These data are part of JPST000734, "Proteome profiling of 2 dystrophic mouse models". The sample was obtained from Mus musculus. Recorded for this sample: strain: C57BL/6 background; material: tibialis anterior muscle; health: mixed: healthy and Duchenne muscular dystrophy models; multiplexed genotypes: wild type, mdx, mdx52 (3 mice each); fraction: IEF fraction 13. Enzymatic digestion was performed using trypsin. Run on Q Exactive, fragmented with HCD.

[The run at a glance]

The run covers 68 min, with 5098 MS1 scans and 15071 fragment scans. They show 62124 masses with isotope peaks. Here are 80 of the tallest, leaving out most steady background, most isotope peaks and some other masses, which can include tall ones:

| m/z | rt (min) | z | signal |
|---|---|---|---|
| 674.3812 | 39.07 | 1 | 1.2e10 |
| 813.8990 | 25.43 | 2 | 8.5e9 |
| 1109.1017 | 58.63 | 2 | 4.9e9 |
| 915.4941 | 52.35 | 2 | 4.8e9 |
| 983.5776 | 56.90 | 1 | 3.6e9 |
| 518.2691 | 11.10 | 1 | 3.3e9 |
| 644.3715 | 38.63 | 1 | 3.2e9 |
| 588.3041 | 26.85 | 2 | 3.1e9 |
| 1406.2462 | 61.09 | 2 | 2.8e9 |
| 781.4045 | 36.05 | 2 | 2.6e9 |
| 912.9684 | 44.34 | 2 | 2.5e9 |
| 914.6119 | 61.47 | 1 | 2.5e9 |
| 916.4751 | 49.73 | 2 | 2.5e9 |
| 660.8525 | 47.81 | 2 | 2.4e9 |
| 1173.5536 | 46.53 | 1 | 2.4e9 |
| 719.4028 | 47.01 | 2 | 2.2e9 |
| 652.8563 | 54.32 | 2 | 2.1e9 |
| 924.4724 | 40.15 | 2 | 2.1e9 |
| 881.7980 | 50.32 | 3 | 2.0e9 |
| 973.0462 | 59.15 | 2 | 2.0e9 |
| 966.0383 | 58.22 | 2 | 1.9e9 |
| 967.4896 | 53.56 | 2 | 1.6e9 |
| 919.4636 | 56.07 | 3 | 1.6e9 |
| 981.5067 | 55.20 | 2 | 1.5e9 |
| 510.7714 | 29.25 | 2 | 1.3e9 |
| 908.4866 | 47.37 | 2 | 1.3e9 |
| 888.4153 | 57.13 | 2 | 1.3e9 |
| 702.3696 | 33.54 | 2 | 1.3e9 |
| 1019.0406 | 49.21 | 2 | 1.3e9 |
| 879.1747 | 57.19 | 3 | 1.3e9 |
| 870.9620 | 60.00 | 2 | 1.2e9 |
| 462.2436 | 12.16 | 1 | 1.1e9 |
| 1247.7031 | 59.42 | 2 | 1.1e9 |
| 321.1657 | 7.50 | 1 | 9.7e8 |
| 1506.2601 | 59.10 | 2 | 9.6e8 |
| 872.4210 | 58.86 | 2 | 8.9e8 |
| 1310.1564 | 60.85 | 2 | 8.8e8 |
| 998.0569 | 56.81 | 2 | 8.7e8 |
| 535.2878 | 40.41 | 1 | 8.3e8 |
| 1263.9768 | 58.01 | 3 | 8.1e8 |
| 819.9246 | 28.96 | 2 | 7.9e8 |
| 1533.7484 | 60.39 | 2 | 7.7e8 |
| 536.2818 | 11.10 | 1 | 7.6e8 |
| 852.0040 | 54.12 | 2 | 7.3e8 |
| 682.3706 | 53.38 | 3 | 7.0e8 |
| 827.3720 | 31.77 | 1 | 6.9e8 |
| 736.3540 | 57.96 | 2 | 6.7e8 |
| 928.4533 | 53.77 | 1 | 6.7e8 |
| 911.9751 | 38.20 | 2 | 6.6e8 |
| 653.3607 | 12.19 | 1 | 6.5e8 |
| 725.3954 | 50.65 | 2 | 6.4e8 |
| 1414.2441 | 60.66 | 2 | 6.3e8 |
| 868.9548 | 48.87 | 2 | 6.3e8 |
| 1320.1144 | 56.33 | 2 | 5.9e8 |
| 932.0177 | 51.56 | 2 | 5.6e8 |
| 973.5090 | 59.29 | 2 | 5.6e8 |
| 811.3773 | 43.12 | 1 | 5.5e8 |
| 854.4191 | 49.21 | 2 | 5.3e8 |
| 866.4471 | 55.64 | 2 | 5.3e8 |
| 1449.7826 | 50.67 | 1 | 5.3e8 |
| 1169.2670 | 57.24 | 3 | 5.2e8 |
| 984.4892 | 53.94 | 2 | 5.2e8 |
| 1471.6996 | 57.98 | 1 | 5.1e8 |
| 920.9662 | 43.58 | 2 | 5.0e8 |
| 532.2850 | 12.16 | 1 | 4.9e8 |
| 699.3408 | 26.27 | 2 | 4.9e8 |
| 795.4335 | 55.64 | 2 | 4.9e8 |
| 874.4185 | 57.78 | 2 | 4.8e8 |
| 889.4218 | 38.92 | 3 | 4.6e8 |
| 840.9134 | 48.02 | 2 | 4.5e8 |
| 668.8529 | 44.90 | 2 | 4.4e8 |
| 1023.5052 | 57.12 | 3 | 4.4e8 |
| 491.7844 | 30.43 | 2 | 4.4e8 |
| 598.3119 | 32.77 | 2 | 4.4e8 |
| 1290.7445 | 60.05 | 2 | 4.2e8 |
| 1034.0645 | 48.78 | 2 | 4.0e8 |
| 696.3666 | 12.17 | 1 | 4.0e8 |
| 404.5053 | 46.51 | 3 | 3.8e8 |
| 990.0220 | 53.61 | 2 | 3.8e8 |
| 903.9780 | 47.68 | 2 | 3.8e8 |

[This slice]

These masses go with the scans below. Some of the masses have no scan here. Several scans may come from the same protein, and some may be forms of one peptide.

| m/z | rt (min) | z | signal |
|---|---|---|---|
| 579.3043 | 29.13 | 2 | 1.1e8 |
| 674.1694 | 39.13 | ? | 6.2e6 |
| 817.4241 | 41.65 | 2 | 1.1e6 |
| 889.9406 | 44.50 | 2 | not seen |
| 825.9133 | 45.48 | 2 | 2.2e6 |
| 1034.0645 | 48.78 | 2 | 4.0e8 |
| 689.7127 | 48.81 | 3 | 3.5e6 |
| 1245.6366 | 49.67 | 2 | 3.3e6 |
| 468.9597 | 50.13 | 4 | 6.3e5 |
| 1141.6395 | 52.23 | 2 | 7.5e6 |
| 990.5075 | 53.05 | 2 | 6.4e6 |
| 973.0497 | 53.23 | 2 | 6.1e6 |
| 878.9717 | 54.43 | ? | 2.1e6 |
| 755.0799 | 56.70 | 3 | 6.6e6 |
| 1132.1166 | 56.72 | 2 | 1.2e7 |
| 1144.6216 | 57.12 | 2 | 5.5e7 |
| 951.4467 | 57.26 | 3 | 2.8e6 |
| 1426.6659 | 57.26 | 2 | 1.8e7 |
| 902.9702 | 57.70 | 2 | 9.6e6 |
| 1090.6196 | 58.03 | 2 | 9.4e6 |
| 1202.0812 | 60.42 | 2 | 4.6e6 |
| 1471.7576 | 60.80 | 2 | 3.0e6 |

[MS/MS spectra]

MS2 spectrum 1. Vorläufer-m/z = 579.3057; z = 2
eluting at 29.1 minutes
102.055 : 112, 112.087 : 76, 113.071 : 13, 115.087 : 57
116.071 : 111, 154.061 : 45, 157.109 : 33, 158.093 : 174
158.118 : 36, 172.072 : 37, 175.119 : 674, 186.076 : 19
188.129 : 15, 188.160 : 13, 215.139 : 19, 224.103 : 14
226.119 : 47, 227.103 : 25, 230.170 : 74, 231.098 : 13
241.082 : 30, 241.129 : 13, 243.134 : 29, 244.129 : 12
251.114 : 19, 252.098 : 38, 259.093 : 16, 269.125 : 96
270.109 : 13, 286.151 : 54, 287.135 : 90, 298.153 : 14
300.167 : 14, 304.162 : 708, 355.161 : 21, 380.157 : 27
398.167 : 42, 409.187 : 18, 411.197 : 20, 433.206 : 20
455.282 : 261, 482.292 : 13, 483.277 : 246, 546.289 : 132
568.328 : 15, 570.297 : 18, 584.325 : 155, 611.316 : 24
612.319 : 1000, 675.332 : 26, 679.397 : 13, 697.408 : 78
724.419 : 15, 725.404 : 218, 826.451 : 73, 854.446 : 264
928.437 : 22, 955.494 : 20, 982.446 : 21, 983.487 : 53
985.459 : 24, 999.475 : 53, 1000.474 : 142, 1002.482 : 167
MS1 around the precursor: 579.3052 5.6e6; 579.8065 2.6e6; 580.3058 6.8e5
Annotated peaks: 175.119 [y1], 304.162 [y2], 433.206 [y3], 546.289 [y4], 675.332 [y5], 483.277 [b3], 612.319 [b4], 725.404 [b5], 854.446 [b6], 983.487 [b7], 157.109 [y1-H2O], 158.093 [y1-NH3], 286.151 [y2-H2O], 287.135 [y2-NH3], 455.282 [a3], 584.325 [a4], 697.408 [a5], 826.451 [a6], 955.494 [a7], 570.297 [precursor-H2O^2], 215.139 [internal-EI-CO], 231.098 [internal-EE-CO], 241.082 [internal-EE-H2O], 243.134 [internal-EI], 259.093 [internal-EE], 102.055 [imm E], 112.087 [imm R-NH3], 230.170 [whole tag]
Sequence: [TMT6plex]-D[Dehydrated]GVEIEER [0.85]

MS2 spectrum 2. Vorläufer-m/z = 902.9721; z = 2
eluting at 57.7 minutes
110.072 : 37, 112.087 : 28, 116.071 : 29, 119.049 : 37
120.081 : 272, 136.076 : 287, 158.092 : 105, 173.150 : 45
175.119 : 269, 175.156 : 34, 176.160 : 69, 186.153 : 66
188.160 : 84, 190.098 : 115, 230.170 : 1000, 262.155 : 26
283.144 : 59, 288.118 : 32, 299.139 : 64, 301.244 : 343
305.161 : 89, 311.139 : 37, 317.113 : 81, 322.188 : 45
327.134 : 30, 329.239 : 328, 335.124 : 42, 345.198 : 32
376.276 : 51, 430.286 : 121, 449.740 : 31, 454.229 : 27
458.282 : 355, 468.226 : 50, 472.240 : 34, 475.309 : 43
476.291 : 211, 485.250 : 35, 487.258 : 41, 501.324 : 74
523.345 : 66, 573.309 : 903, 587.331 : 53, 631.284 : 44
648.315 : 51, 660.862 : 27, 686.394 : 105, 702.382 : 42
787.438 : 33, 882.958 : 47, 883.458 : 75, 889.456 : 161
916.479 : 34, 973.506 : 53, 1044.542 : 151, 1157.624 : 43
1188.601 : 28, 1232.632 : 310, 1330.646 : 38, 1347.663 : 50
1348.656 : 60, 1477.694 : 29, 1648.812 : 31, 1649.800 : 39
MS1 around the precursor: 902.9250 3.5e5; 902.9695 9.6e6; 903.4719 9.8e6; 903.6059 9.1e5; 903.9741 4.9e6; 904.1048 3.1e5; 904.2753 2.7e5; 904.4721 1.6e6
Annotated peaks: 175.119 [y1], 322.188 [y2], 485.250 [y3], 648.315 [y4], 889.456 [y7], 1232.632 [y10], 1347.663 [y11], 329.239 [b1], 458.282 [b2], 573.309 [b3], 686.394 [b4], 787.438 [b5], 916.479 [b6], 973.506 [b7], 1044.542 [b8], 1157.624 [b9], 158.092 [y1-NH3], 305.161 [y2-NH3], 468.226 [y3-NH3], 631.284 [y4-NH3], 301.244 [a1], 430.286 [a2], 283.144 [internal-YF-CO], 288.118 [internal-TEG], 299.139 [internal-YY-CO], 311.139 [internal-YF], 327.134 [internal-YY], 112.087 [imm R-NH3], 120.081 [imm F], 136.076 [imm Y], 230.170 [whole tag], 1348.656 [y11+i]
Sequence: [TMT6plex]-VEN[Deamidated]LTEGAIYYFR [0.99]

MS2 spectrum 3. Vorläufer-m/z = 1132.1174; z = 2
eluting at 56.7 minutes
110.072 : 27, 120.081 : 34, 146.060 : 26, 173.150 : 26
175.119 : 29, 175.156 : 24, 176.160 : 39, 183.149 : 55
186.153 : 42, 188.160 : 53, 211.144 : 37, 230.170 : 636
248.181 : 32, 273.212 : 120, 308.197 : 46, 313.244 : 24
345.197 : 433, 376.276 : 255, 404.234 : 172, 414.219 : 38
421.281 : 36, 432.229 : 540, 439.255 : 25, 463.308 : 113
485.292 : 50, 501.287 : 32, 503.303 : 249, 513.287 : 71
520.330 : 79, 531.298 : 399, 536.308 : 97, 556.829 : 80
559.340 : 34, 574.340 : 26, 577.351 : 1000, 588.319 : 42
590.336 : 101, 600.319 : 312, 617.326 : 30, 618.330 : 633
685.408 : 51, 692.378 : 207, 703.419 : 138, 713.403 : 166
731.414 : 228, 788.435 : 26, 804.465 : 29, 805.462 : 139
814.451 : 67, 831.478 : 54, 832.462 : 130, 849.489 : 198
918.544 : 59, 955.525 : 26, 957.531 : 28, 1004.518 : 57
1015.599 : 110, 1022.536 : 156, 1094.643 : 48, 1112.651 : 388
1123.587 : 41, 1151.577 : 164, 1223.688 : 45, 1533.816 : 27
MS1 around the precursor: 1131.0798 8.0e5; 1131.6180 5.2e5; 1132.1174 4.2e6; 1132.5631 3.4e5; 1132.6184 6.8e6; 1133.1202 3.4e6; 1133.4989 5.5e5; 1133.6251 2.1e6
Annotated peaks: 376.276 [y1], 463.308 [y2], 520.330 [y3], 577.351 [y4], 692.378 [y5], 805.462 [y6], 918.544 [y7], 1015.599 [y8], 1112.651 [y9], 556.829 [y9^2], 345.197 [b1], 432.229 [b2], 531.298 [b3], 618.330 [b4], 731.414 [b5], 832.462 [b6], 1022.536 [b7], 1151.577 [b8], 559.340 [y4-H2O], 788.435 [y6-NH3], 1094.643 [y9-H2O], 1223.688 [y10-H2O], 414.219 [b2-H2O], 513.287 [b3-H2O], 600.319 [b4-H2O], 713.403 [b5-H2O], 814.451 [b6-H2O], 1004.518 [b7-H2O], 404.234 [a2], 503.303 [a3], 590.336 [a4], 703.419 [a5], 804.465 [a6], 1123.587 [a8], 183.149 [internal-PL-CO], 211.144 [internal-PL], 308.197 [internal-PPL], 421.281 [internal-PPLL], 439.255 [internal-PLLD], 536.308 [internal-PPLLD], 230.170 [whole tag]
Sequence: [TMT6plex]-DSVSITW[Trp->Kynurenin]EPPLLDGGSK[TMT6plex] [0.90]

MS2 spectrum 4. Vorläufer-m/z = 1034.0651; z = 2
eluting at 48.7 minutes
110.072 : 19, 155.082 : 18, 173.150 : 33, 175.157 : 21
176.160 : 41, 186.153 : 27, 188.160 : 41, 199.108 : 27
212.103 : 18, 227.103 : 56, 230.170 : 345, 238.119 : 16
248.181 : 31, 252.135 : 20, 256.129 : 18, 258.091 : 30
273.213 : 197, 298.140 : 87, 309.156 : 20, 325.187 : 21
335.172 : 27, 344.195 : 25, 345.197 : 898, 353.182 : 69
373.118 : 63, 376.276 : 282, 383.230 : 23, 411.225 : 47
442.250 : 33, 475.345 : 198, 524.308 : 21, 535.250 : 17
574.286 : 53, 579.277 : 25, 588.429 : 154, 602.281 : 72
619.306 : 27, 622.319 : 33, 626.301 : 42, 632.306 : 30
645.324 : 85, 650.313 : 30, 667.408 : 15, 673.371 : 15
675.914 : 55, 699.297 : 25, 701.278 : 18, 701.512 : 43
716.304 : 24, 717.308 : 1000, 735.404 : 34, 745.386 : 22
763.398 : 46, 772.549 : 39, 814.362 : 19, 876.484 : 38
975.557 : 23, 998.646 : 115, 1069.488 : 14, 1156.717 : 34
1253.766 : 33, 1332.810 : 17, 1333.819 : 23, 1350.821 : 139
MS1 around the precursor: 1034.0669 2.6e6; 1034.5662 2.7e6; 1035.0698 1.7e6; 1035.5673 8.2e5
Annotated peaks: 376.276 [y1], 475.345 [y2], 588.429 [y3], 701.512 [y4], 772.549 [y5], 998.646 [y7], 1156.717 [y9], 1253.766 [y10], 1350.821 [y11], 675.914 [y11^2], 345.197 [b1], 442.250 [b2], 602.281 [b3], 717.308 [b4], 814.362 [b5], 1069.488 [b8], 1332.810 [y11-H2O], 699.297 [b4-H2O], 574.286 [a3], 155.082 [internal-PG], 199.108 [internal-TP], 227.103 [internal-PE], 238.119 [internal-PGT-H2O], 252.135 [internal-PPG], 256.129 [internal-PGT], 258.091 [internal-PC[Carbamidomethyl]], 298.140 [internal-PEA], 353.182 [internal-PPGT], 373.118 [internal-PC[Carbamidomethyl]D], 411.225 [internal-PEAI], 524.308 [internal-PEAII], 579.277 [internal-PPGTPE], 230.170 [whole tag], 1333.819 [y11-H2O+i]
Sequence: [TMT6plex]-DPC[Carbamidomethyl]DPPGTPEAIIVK[TMT6plex] [0.99]

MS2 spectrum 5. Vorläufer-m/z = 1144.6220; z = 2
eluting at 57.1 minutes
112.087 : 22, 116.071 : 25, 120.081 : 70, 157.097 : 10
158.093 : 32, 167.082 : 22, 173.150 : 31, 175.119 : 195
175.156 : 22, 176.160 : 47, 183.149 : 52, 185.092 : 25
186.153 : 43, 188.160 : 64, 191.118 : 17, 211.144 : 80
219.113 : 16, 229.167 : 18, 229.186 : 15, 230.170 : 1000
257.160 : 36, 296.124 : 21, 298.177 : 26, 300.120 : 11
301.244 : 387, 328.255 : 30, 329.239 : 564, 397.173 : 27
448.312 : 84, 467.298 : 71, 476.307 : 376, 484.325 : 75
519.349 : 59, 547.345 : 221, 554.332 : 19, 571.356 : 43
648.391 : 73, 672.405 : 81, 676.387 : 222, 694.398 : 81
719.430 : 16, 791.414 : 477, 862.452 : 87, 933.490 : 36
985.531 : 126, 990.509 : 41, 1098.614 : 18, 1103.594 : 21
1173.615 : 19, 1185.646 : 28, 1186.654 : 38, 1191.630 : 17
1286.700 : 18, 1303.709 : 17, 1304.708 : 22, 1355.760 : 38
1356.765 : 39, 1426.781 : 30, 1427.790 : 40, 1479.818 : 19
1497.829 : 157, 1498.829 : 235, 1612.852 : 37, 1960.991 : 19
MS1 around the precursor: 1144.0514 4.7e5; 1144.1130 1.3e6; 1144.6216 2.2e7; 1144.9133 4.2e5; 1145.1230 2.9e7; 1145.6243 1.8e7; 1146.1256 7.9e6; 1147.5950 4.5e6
Annotated peaks: 175.119 [y1], 484.325 [y4], 571.356 [y5], 672.405 [y6], 985.531 [y9], 1098.614 [y10], 1185.646 [y11], 1355.760 [y13], 1426.781 [y14], 1497.829 [y15], 1612.852 [y16], 329.239 [b1], 476.307 [b2], 547.345 [b3], 676.387 [b4], 791.414 [b5], 862.452 [b6], 933.490 [b7], 990.509 [b8], 1103.594 [b9], 1303.709 [b11], 158.093 [y1-NH3], 257.160 [y2-NH3], 467.298 [y4-NH3], 554.332 [y5-NH3], 1479.818 [y15-H2O], 301.244 [a1], 448.312 [a2], 519.349 [a3], 648.391 [a4], 157.097 [internal-PS-CO], 167.082 [internal-PS-H2O], 183.149 [internal-LP-CO], 185.092 [internal-PS], 191.118 [internal-FA-CO], 211.144 [internal-LP], 219.113 [internal-FA], 298.177 [internal-SLP], 112.087 [imm R-NH3], 120.081 [imm F], 230.170 [whole tag], 1186.654 [y11+i], 1304.708 [b11+i], 1356.765 [y13+i], 1427.790 [y14+i], 1498.829 [y15+i]
Sequence: [TMT6plex]-VFAEN[Deamidated]AAGLSLPSETSPLVR [0.99]

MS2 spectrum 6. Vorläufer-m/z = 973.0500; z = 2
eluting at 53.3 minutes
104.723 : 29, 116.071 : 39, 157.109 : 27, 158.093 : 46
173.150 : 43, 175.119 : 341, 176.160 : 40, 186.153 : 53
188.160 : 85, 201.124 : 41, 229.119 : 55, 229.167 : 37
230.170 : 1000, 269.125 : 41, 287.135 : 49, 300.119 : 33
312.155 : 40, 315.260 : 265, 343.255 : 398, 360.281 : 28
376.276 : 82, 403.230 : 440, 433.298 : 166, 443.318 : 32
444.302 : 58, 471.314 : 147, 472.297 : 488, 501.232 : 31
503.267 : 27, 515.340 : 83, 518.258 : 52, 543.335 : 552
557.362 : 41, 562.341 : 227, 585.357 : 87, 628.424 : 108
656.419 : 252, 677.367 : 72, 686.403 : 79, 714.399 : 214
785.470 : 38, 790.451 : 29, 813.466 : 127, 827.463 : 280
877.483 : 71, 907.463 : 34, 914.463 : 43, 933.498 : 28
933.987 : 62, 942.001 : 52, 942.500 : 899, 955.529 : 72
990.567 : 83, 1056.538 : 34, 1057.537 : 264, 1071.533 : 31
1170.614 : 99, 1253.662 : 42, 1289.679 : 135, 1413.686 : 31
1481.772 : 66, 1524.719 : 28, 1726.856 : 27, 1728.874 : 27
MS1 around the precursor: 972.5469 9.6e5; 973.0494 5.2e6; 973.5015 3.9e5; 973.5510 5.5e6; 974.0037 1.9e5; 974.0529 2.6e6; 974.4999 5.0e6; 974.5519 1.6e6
Annotated peaks: 376.276 [y1], 433.298 [y2], 562.341 [y3], 677.367 [y4], 790.451 [y5], 877.483 [y6], 990.567 [y7], 1289.679 [y10], 343.255 [b1], 472.297 [b2], 543.335 [b3], 656.419 [b4], 955.529 [b7], 315.260 [a1], 444.302 [a2], 515.340 [a3], 628.424 [a4], 300.119 [internal-PSD], 230.170 [whole tag]
Sequence: [TMT6plex]-IEALPSDISIDEGK[TMT6plex] [0.99]

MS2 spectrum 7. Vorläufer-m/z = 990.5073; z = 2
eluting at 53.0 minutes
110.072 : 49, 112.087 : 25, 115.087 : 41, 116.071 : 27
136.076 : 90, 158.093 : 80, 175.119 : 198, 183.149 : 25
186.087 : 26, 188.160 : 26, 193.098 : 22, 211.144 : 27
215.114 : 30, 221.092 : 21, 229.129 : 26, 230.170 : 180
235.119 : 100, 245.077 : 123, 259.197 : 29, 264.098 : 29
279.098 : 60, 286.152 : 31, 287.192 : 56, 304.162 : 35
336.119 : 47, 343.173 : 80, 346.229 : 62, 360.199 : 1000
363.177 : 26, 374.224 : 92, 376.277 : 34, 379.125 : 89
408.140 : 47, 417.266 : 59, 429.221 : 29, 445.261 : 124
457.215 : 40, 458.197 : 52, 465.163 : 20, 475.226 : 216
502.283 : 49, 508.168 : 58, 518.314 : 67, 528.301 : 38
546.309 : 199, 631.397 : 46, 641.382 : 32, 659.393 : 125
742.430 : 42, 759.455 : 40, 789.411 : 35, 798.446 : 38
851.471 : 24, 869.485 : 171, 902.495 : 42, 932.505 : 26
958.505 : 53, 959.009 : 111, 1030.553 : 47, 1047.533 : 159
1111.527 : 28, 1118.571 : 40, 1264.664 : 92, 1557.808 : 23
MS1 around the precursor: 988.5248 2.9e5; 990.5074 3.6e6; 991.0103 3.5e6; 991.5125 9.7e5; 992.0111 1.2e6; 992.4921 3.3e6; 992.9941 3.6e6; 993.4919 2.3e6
Annotated peaks: 175.119 [y1], 360.199 [y4], 475.226 [y5], 798.446 [y8], 869.485 [y9], 287.192 [b1], 374.224 [b2], 445.261 [b3], 546.309 [b4], 659.393 [b5], 1111.527 [b8], 158.093 [y1-NH3], 229.129 [y2-NH3], 286.152 [y3-NH3], 343.173 [y4-NH3], 457.215 [y5-H2O], 458.197 [y5-NH3], 851.471 [y9-H2O], 528.301 [b4-H2O], 641.382 [b5-H2O], 742.430 [b6-CH4SO], 932.505 [b7-CH4SO], 1047.533 [b8-CH4SO], 1118.571 [b9-CH4SO], 259.197 [a1], 346.229 [a2], 417.266 [a3], 518.314 [a4], 631.397 [a5], 958.505 [precursor-CH4SO^2], 183.149 [internal-PL-CO], 186.087 [internal-GGA], 211.144 [internal-PL], 112.087 [imm R-NH3], 230.170 [whole tag], 959.009 [precursor-CH4SO^2+i]
Sequence: [TMT6plex]-GSATLM[Oxidation]W[Trp->Kynurenin]DAPLLDGGAR [0.90]

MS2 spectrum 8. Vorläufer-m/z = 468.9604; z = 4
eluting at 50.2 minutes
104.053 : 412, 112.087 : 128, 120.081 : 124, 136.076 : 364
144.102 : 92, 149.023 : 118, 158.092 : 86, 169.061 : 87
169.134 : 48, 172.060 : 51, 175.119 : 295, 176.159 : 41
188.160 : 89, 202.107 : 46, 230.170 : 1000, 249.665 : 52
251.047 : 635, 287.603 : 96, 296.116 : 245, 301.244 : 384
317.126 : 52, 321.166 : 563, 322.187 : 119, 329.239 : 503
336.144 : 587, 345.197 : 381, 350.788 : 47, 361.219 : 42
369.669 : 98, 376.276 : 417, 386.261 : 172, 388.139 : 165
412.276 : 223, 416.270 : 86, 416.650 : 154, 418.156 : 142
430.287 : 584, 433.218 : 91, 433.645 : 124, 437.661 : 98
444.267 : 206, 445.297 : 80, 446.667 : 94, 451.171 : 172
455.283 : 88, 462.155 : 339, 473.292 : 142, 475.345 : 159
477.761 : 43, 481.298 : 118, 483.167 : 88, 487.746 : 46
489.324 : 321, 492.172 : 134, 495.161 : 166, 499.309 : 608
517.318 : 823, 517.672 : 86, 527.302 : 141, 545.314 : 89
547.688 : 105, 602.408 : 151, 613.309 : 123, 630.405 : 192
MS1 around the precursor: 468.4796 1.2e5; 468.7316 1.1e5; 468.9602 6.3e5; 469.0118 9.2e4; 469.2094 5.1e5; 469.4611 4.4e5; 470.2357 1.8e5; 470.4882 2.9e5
Annotated peaks: 175.119 [y1], 322.187 [y2], 613.309 [y4], 492.172 [y7^2], 329.239 [b1], 430.287 [b2], 517.318 [b3], 630.405 [b4], 158.092 [y1-NH3], 433.218 [y3-NH3], 483.167 [y7-H2O^2], 547.688 [y8-H2O^2], 412.276 [b2-H2O], 499.309 [b3-H2O], 301.244 [a1], 489.324 [a3], 602.408 [a4], 104.053 [imm M], 112.087 [imm R-NH3], 120.081 [imm F], 136.076 [imm Y], 230.170 [whole tag]
Sequence: [TMT6plex]-VTSLMEGC[Carbamidomethyl]DYQFR with a calcium ion in place of two protons (+37.947 Da); the site is not settled [0.90]

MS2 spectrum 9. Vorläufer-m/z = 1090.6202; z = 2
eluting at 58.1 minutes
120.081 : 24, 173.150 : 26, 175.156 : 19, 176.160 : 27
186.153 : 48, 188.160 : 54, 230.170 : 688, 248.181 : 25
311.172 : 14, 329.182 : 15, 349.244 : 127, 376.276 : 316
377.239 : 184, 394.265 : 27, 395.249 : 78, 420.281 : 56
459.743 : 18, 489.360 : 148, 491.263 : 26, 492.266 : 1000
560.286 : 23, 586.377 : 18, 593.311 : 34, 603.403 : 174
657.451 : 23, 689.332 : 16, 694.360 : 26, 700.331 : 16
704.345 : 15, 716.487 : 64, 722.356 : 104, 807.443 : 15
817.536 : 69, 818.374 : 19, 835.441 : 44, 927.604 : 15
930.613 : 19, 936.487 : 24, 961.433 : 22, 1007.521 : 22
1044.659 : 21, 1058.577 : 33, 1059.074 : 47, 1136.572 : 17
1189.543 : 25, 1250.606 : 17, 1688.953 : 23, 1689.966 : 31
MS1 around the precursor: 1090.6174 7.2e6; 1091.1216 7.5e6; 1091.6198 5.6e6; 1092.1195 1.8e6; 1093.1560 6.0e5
Annotated peaks: 376.276 [y1], 489.360 [y2], 603.403 [y3], 716.487 [y4], 817.536 [y5], 930.613 [y6], 1044.659 [y7], 1688.953 [y13], 377.239 [b1], 492.266 [b2], 593.311 [b3], 722.356 [b4], 835.441 [b5], 936.487 [b6], 1007.521 [b7], 1136.572 [b8], 1250.606 [b9], 586.377 [y3-NH3], 704.345 [b4-H2O], 349.244 [a1], 694.360 [a4], 807.443 [a5], 311.172 [internal-NLT-H2O], 329.182 [internal-NLT], 120.081 [imm F], 230.170 [whole tag], 1689.966 [y13+i]
Sequence: [TMT6plex]-FN[Deamidated]TEITAENLTINLK[TMT6plex] [0.99]

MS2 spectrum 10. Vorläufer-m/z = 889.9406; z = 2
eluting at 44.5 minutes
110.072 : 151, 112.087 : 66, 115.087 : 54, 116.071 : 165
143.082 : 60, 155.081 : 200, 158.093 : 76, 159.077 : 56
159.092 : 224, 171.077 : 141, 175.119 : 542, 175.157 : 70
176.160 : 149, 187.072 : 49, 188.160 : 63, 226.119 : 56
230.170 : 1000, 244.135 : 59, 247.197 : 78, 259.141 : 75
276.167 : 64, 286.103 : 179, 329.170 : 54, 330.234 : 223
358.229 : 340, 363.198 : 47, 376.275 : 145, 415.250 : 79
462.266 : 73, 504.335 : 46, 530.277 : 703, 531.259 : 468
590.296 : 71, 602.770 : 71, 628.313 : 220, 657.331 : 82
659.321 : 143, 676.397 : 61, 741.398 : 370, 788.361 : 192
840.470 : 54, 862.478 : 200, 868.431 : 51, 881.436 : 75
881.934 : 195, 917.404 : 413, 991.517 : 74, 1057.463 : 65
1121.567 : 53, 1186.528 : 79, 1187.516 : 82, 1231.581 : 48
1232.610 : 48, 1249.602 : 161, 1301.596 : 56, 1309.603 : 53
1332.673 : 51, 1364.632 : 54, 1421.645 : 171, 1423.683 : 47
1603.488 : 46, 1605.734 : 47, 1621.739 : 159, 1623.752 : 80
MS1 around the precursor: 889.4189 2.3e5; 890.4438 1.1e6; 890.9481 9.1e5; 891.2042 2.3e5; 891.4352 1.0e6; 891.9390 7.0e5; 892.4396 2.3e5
Annotated peaks: 175.119 [y1], 276.167 [y2], 363.198 [y3], 462.266 [y4], 676.397 [y6], 862.478 [y7], 991.517 [y8], 1249.602 [y10], 1364.632 [y11], 1421.645 [y12], 358.229 [b1], 415.250 [b2], 530.277 [b3], 659.321 [b4], 788.361 [b5], 917.404 [b6], 158.093 [y1-NH3], 259.141 [y2-NH3], 1186.528 [b8-H2O], 1187.516 [b8-NH3], 330.234 [a1], 881.436 [precursor-NH3^2], 112.087 [imm R-NH3], 159.092 [imm W], 230.170 [whole tag]
Sequence: [TMT6plex]-QGDEEEWTIVSTR [0.99]

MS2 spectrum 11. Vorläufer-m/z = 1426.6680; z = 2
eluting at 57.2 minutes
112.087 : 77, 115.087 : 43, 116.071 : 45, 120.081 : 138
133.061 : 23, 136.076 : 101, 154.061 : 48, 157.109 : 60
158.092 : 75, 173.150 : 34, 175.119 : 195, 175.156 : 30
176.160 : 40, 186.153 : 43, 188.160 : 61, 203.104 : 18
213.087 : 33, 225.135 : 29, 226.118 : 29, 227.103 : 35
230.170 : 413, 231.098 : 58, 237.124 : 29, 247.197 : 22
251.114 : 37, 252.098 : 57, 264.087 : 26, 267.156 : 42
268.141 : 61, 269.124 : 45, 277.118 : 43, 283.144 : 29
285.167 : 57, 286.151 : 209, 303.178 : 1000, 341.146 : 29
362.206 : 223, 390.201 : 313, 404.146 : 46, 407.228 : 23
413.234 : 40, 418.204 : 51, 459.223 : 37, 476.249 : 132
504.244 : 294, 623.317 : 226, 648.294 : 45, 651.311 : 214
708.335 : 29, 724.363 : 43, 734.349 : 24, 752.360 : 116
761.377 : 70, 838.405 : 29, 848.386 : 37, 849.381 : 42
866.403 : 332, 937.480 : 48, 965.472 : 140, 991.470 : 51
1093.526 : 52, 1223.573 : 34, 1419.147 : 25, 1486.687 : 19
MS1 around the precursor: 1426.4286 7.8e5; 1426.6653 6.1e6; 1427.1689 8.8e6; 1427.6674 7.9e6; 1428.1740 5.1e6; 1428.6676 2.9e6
Annotated peaks: 175.119 [y1], 303.178 [y2], 418.204 [y3], 648.294 [y5], 761.377 [y6], 991.470 [y8], 390.201 [b1], 504.244 [b2], 651.311 [b3], 752.360 [b4], 866.403 [b5], 965.472 [b6], 1093.526 [b7], 1486.687 [b10], 157.109 [y1-H2O], 158.092 [y1-NH3], 285.167 [y2-H2O], 286.151 [y2-NH3], 734.349 [b4-H2O], 848.386 [b5-H2O], 849.381 [b5-NH3], 362.206 [a1], 476.249 [a2], 623.317 [a3], 724.363 [a4], 838.405 [a5], 937.480 [a6], 203.104 [internal-ET-CO], 213.087 [internal-ET-H2O], 231.098 [internal-ET], 277.118 [internal-FE], 112.087 [imm R-NH3], 120.081 [imm F], 136.076 [imm Y], 230.170 [whole tag]
Sequence: [TMT6plex]-C[Carbamidomethyl]NFTNVQETYFEVTELTEDQR [0.99]

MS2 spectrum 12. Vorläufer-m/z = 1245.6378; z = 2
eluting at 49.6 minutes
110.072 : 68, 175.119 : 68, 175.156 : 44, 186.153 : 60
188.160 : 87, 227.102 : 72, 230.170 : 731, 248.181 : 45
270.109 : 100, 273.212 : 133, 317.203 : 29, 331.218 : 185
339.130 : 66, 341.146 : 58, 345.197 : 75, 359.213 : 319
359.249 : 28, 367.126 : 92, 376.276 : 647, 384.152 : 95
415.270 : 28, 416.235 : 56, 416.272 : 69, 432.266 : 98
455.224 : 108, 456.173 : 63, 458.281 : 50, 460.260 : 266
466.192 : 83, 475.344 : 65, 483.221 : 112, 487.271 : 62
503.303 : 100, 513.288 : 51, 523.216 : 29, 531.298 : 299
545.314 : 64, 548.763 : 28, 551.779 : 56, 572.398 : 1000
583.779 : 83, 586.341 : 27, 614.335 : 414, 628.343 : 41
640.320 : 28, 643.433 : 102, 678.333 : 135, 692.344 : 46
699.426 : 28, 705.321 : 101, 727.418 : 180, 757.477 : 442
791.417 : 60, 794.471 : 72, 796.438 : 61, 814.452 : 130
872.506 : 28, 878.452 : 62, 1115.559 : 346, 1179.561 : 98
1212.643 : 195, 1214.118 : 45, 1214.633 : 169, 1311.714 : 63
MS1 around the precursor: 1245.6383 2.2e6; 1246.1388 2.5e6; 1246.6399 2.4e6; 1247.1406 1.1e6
Annotated peaks: 376.276 [y1], 475.344 [y2], 572.398 [y3], 643.433 [y4], 757.477 [y6], 872.506 [y7], 1212.643 [y10], 1311.714 [y11], 359.213 [b1], 460.260 [b2], 531.298 [b3], 678.333 [b4], 791.417 [b5], 878.452 [b6], 1179.561 [b8], 359.249 [y1-NH3], 513.288 [b3-H2O], 614.335 [b4-CH4SO], 727.418 [b5-CH4SO], 814.452 [b6-CH4SO], 1115.559 [b8-CH4SO], 1214.633 [b9-CH4SO], 331.218 [a1], 432.266 [a2], 503.303 [a3], 227.102 [internal-PE], 341.146 [internal-PEN], 456.173 [internal-PEND], 230.170 [whole tag]
Sequence: [TMT6plex]-ETAM[Oxidation]LSWDVPENDGGAPVK[TMT6plex] [0.99]

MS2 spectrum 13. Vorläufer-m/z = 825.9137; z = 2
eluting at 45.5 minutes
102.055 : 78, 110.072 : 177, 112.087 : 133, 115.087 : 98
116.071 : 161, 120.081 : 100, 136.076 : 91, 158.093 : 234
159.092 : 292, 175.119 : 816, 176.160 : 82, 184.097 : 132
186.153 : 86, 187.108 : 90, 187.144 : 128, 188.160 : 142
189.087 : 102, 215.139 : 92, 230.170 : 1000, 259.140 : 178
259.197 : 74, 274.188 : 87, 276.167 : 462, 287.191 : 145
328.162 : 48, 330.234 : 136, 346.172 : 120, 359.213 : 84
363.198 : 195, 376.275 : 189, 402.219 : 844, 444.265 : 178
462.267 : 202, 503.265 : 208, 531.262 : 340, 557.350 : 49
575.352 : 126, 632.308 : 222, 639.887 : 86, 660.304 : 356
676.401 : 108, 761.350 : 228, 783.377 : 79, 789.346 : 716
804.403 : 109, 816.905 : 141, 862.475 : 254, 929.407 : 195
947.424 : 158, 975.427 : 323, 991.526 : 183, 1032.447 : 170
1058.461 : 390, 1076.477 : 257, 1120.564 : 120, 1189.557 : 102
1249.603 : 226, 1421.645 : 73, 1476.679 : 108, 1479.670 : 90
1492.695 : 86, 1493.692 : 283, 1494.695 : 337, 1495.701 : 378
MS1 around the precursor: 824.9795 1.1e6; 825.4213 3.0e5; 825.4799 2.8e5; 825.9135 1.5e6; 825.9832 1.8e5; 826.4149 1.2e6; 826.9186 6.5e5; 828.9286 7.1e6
Compared with scan 10, this peptide measures about 128.05 Da lighter. The peaks in common include scan 10's y1, y2, y3, y4, y6, y7, y8 and y10. Moved by the same mass: scan 10's b2 to 287.191 (b1 here), b3 to 402.219 (b2 here), b4 to 531.262 (b3 here), b5 to 660.304 (b4 here), b6 to 789.346 (b5 here).
Annotated peaks: 175.119 [y1], 276.167 [y2], 363.198 [y3], 462.267 [y4], 575.352 [y5], 676.401 [y6], 862.475 [y7], 991.526 [y8], 1120.564 [y9], 1249.603 [y10], 287.191 [b1], 402.219 [b2], 531.262 [b3], 660.304 [b4], 789.346 [b5], 975.427 [b6], 1076.477 [b7], 1189.557 [b8], 158.093 [y1-NH3], 259.140 [y2-NH3], 346.172 [y3-NH3], 1058.461 [b7-H2O], 259.197 [a1], 503.265 [a3], 632.308 [a4], 761.350 [a5], 816.905 [precursor-H2O^2], 187.108 [internal-VS], 187.144 [internal-TI-CO], 189.087 [internal-ST], 215.139 [internal-TI], 102.055 [imm E], 112.087 [imm R-NH3], 159.092 [imm W], 230.170 [whole tag]
Sequence: [TMT6plex]-GDEEEWTIVSTR [0.99]

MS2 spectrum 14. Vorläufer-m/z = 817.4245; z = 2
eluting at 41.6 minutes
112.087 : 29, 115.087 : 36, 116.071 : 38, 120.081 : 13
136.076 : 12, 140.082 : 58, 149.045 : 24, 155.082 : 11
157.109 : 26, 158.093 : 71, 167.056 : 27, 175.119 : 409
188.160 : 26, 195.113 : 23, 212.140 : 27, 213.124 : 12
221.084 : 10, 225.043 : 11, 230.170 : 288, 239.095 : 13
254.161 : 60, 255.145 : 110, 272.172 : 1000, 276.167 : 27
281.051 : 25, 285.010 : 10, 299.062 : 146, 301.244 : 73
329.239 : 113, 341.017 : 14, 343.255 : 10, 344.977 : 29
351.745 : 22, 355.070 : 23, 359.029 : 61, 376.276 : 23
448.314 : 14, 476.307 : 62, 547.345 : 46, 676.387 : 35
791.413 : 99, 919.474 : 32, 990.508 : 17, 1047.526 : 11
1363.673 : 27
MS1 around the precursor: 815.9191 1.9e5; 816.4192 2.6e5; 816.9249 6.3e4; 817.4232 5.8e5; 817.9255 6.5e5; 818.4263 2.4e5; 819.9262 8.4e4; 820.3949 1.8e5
Annotated peaks: 175.119 [y1], 272.172 [y2], 329.239 [b1], 476.307 [b2], 547.345 [b3], 676.387 [b4], 791.413 [b5], 919.474 [b6], 990.508 [b7], 1047.526 [b8], 157.109 [y1-H2O], 158.093 [y1-NH3], 254.161 [y2-H2O], 255.145 [y2-NH3], 301.244 [a1], 448.314 [a2], 112.087 [imm R-NH3], 120.081 [imm F], 230.170 [whole tag]
Sequence: [TMT6plex]-VFAEN[Deamidated]QAGLSDPR [0.98]

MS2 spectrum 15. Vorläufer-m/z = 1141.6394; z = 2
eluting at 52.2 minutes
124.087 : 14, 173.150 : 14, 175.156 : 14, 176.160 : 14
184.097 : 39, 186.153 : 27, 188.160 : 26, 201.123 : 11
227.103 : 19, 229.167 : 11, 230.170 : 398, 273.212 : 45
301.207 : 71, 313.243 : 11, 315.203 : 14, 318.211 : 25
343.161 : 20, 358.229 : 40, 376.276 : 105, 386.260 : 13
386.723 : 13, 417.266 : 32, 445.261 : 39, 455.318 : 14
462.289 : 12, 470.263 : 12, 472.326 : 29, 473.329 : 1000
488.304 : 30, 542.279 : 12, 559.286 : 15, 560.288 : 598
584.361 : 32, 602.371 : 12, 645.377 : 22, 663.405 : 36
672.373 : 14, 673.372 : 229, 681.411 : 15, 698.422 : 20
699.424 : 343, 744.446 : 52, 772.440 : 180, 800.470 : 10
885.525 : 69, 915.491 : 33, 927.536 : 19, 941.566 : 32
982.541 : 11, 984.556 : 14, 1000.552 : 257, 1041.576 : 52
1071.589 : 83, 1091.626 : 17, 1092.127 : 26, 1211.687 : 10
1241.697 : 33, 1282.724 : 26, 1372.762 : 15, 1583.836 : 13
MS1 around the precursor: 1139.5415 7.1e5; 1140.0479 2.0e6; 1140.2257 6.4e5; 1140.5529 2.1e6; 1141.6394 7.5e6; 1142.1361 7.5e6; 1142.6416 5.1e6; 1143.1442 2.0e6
Annotated peaks: 376.276 [y1], 473.329 [y2], 602.371 [y3], 699.424 [y4], 927.536 [y5], 984.556 [y6], 1041.576 [y7], 1211.687 [y9], 1282.724 [y10], 301.207 [b1], 358.229 [b2], 445.261 [b3], 560.288 [b4], 673.372 [b5], 772.440 [b6], 885.525 [b7], 1000.552 [b8], 1071.589 [b9], 1241.697 [b11], 1583.836 [b14], 455.318 [y2-H2O], 584.361 [y3-H2O], 681.411 [y4-H2O], 542.279 [b4-H2O], 982.541 [b8-H2O], 273.212 [a1], 417.266 [a3], 645.377 [a5], 744.446 [a6], 227.103 [internal-PE], 343.161 [internal-GGK[Succinyl]], 230.170 [whole tag]
Sequence: [TMT6plex]-AGSDLVLDAAVGGK[Succinyl]PEPK[TMT6plex] [0.90]

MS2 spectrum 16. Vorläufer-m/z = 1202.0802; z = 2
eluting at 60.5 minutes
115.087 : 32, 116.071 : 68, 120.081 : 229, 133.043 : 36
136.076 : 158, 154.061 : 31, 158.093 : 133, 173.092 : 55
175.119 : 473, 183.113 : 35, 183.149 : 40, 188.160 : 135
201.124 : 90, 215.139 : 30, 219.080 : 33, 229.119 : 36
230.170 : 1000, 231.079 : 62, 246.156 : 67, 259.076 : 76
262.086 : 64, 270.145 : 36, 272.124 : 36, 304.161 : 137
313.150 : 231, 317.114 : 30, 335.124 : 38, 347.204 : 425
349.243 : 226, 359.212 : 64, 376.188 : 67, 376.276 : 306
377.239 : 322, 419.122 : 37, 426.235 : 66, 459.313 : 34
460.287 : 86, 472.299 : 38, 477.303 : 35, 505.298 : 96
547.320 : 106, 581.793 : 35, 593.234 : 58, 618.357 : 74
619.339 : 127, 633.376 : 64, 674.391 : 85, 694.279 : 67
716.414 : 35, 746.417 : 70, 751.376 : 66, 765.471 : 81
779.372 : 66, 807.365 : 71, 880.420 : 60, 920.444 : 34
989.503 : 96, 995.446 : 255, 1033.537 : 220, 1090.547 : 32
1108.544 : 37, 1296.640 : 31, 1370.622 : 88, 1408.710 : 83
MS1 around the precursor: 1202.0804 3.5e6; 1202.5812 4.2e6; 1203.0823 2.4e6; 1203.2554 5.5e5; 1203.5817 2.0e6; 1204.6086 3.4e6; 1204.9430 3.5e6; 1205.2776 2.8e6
Annotated peaks: 175.119 [y1], 304.161 [y2], 593.234 [y4], 694.279 [y5], 807.365 [y6], 920.444 [y7], 1033.537 [y8], 1408.710 [y11], 377.239 [b1], 505.298 [b2], 619.339 [b3], 779.372 [b4], 880.420 [b5], 995.446 [b6], 1108.544 [b7], 1370.622 [b9], 158.093 [y1-NH3], 349.243 [a1], 477.303 [a2], 751.376 [a4], 376.188 [internal-DLF], 419.122 [internal-C[Carbamidomethyl]EE], 120.081 [imm F], 133.043 [imm C(cam)], 230.170 [whole tag]
Sequence: [TMT6plex]-FQNC[Carbamidomethyl]TDLFDLILTC[Carbamidomethyl]EER [0.99]

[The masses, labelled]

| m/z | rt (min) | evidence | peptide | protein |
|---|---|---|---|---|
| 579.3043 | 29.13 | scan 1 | [TMT6plex]-D[Dehydrated]GVEIEER | Ttn |
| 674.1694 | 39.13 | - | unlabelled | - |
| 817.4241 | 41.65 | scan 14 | [TMT6plex]-VFAEN[Deamidated]QAGLSDPR | Ttn |
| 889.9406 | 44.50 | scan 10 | [TMT6plex]-QGDEEEWTIVSTR | Ttn |
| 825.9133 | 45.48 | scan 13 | [TMT6plex]-GDEEEWTIVSTR | Ttn |
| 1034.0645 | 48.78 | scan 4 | [TMT6plex]-DPC[Carbamidomethyl]DPPGTPEAIIVK[TMT6plex] | Ttn |
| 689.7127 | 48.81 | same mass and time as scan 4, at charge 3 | [TMT6plex]-DPC[Carbamidomethyl]DPPGTPEAIIVK[TMT6plex] | Ttn |
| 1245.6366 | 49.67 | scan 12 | [TMT6plex]-ETAM[Oxidation]LSWDVPENDGGAPVK[TMT6plex] | Ttn |
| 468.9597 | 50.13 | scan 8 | [TMT6plex]-VTSLMEGC[Carbamidomethyl]DYQFR with a calcium ion in place of two protons (+37.947 Da); the site is not settled | Ttn |
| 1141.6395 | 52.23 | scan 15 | [TMT6plex]-AGSDLVLDAAVGGK[Succinyl]PEPK[TMT6plex] | Ttn |
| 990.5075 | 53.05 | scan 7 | [TMT6plex]-GSATLM[Oxidation]W[Trp->Kynurenin]DAPLLDGGAR | Ttn |
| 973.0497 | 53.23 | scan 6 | [TMT6plex]-IEALPSDISIDEGK[TMT6plex] | Ttn |
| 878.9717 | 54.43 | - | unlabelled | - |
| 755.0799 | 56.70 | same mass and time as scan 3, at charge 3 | [TMT6plex]-DSVSITW[Trp->Kynurenin]EPPLLDGGSK[TMT6plex] | Ttn |
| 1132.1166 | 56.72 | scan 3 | [TMT6plex]-DSVSITW[Trp->Kynurenin]EPPLLDGGSK[TMT6plex] | Ttn |
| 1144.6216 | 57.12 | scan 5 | [TMT6plex]-VFAEN[Deamidated]AAGLSLPSETSPLVR | Ttn |
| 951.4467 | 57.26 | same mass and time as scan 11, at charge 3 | [TMT6plex]-C[Carbamidomethyl]NFTNVQETYFEVTELTEDQR | Ttn |
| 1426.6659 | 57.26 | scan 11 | [TMT6plex]-C[Carbamidomethyl]NFTNVQETYFEVTELTEDQR | Ttn |
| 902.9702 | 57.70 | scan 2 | [TMT6plex]-VEN[Deamidated]LTEGAIYYFR | Ttn |
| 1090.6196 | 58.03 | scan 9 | [TMT6plex]-FN[Deamidated]TEITAENLTINLK[TMT6plex] | Ttn |
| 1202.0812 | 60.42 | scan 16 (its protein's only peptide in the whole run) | [TMT6plex]-FQNC[Carbamidomethyl]TDLFDLILTC[Carbamidomethyl]EER | Ssu72 (rests on one peptide) |
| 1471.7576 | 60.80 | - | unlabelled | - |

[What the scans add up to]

- Scans 1, 2, 3, 4, 5, 6, 7, 8, 9, 10, 11, 12, 13, 14 and 15: 15 peptides of Titin (Ttn, A2ASS6). These scans cover residues 24837-24853, 25308-25322, 25965-25977, 27523-27543, 27615-27622, 27846-27865, 28081-28099, 28236-28248, 28312-28326, 28996-29008, 30252-30268, 30850-30867, 31091-31103 and 35120-35133 of its 35213 residues.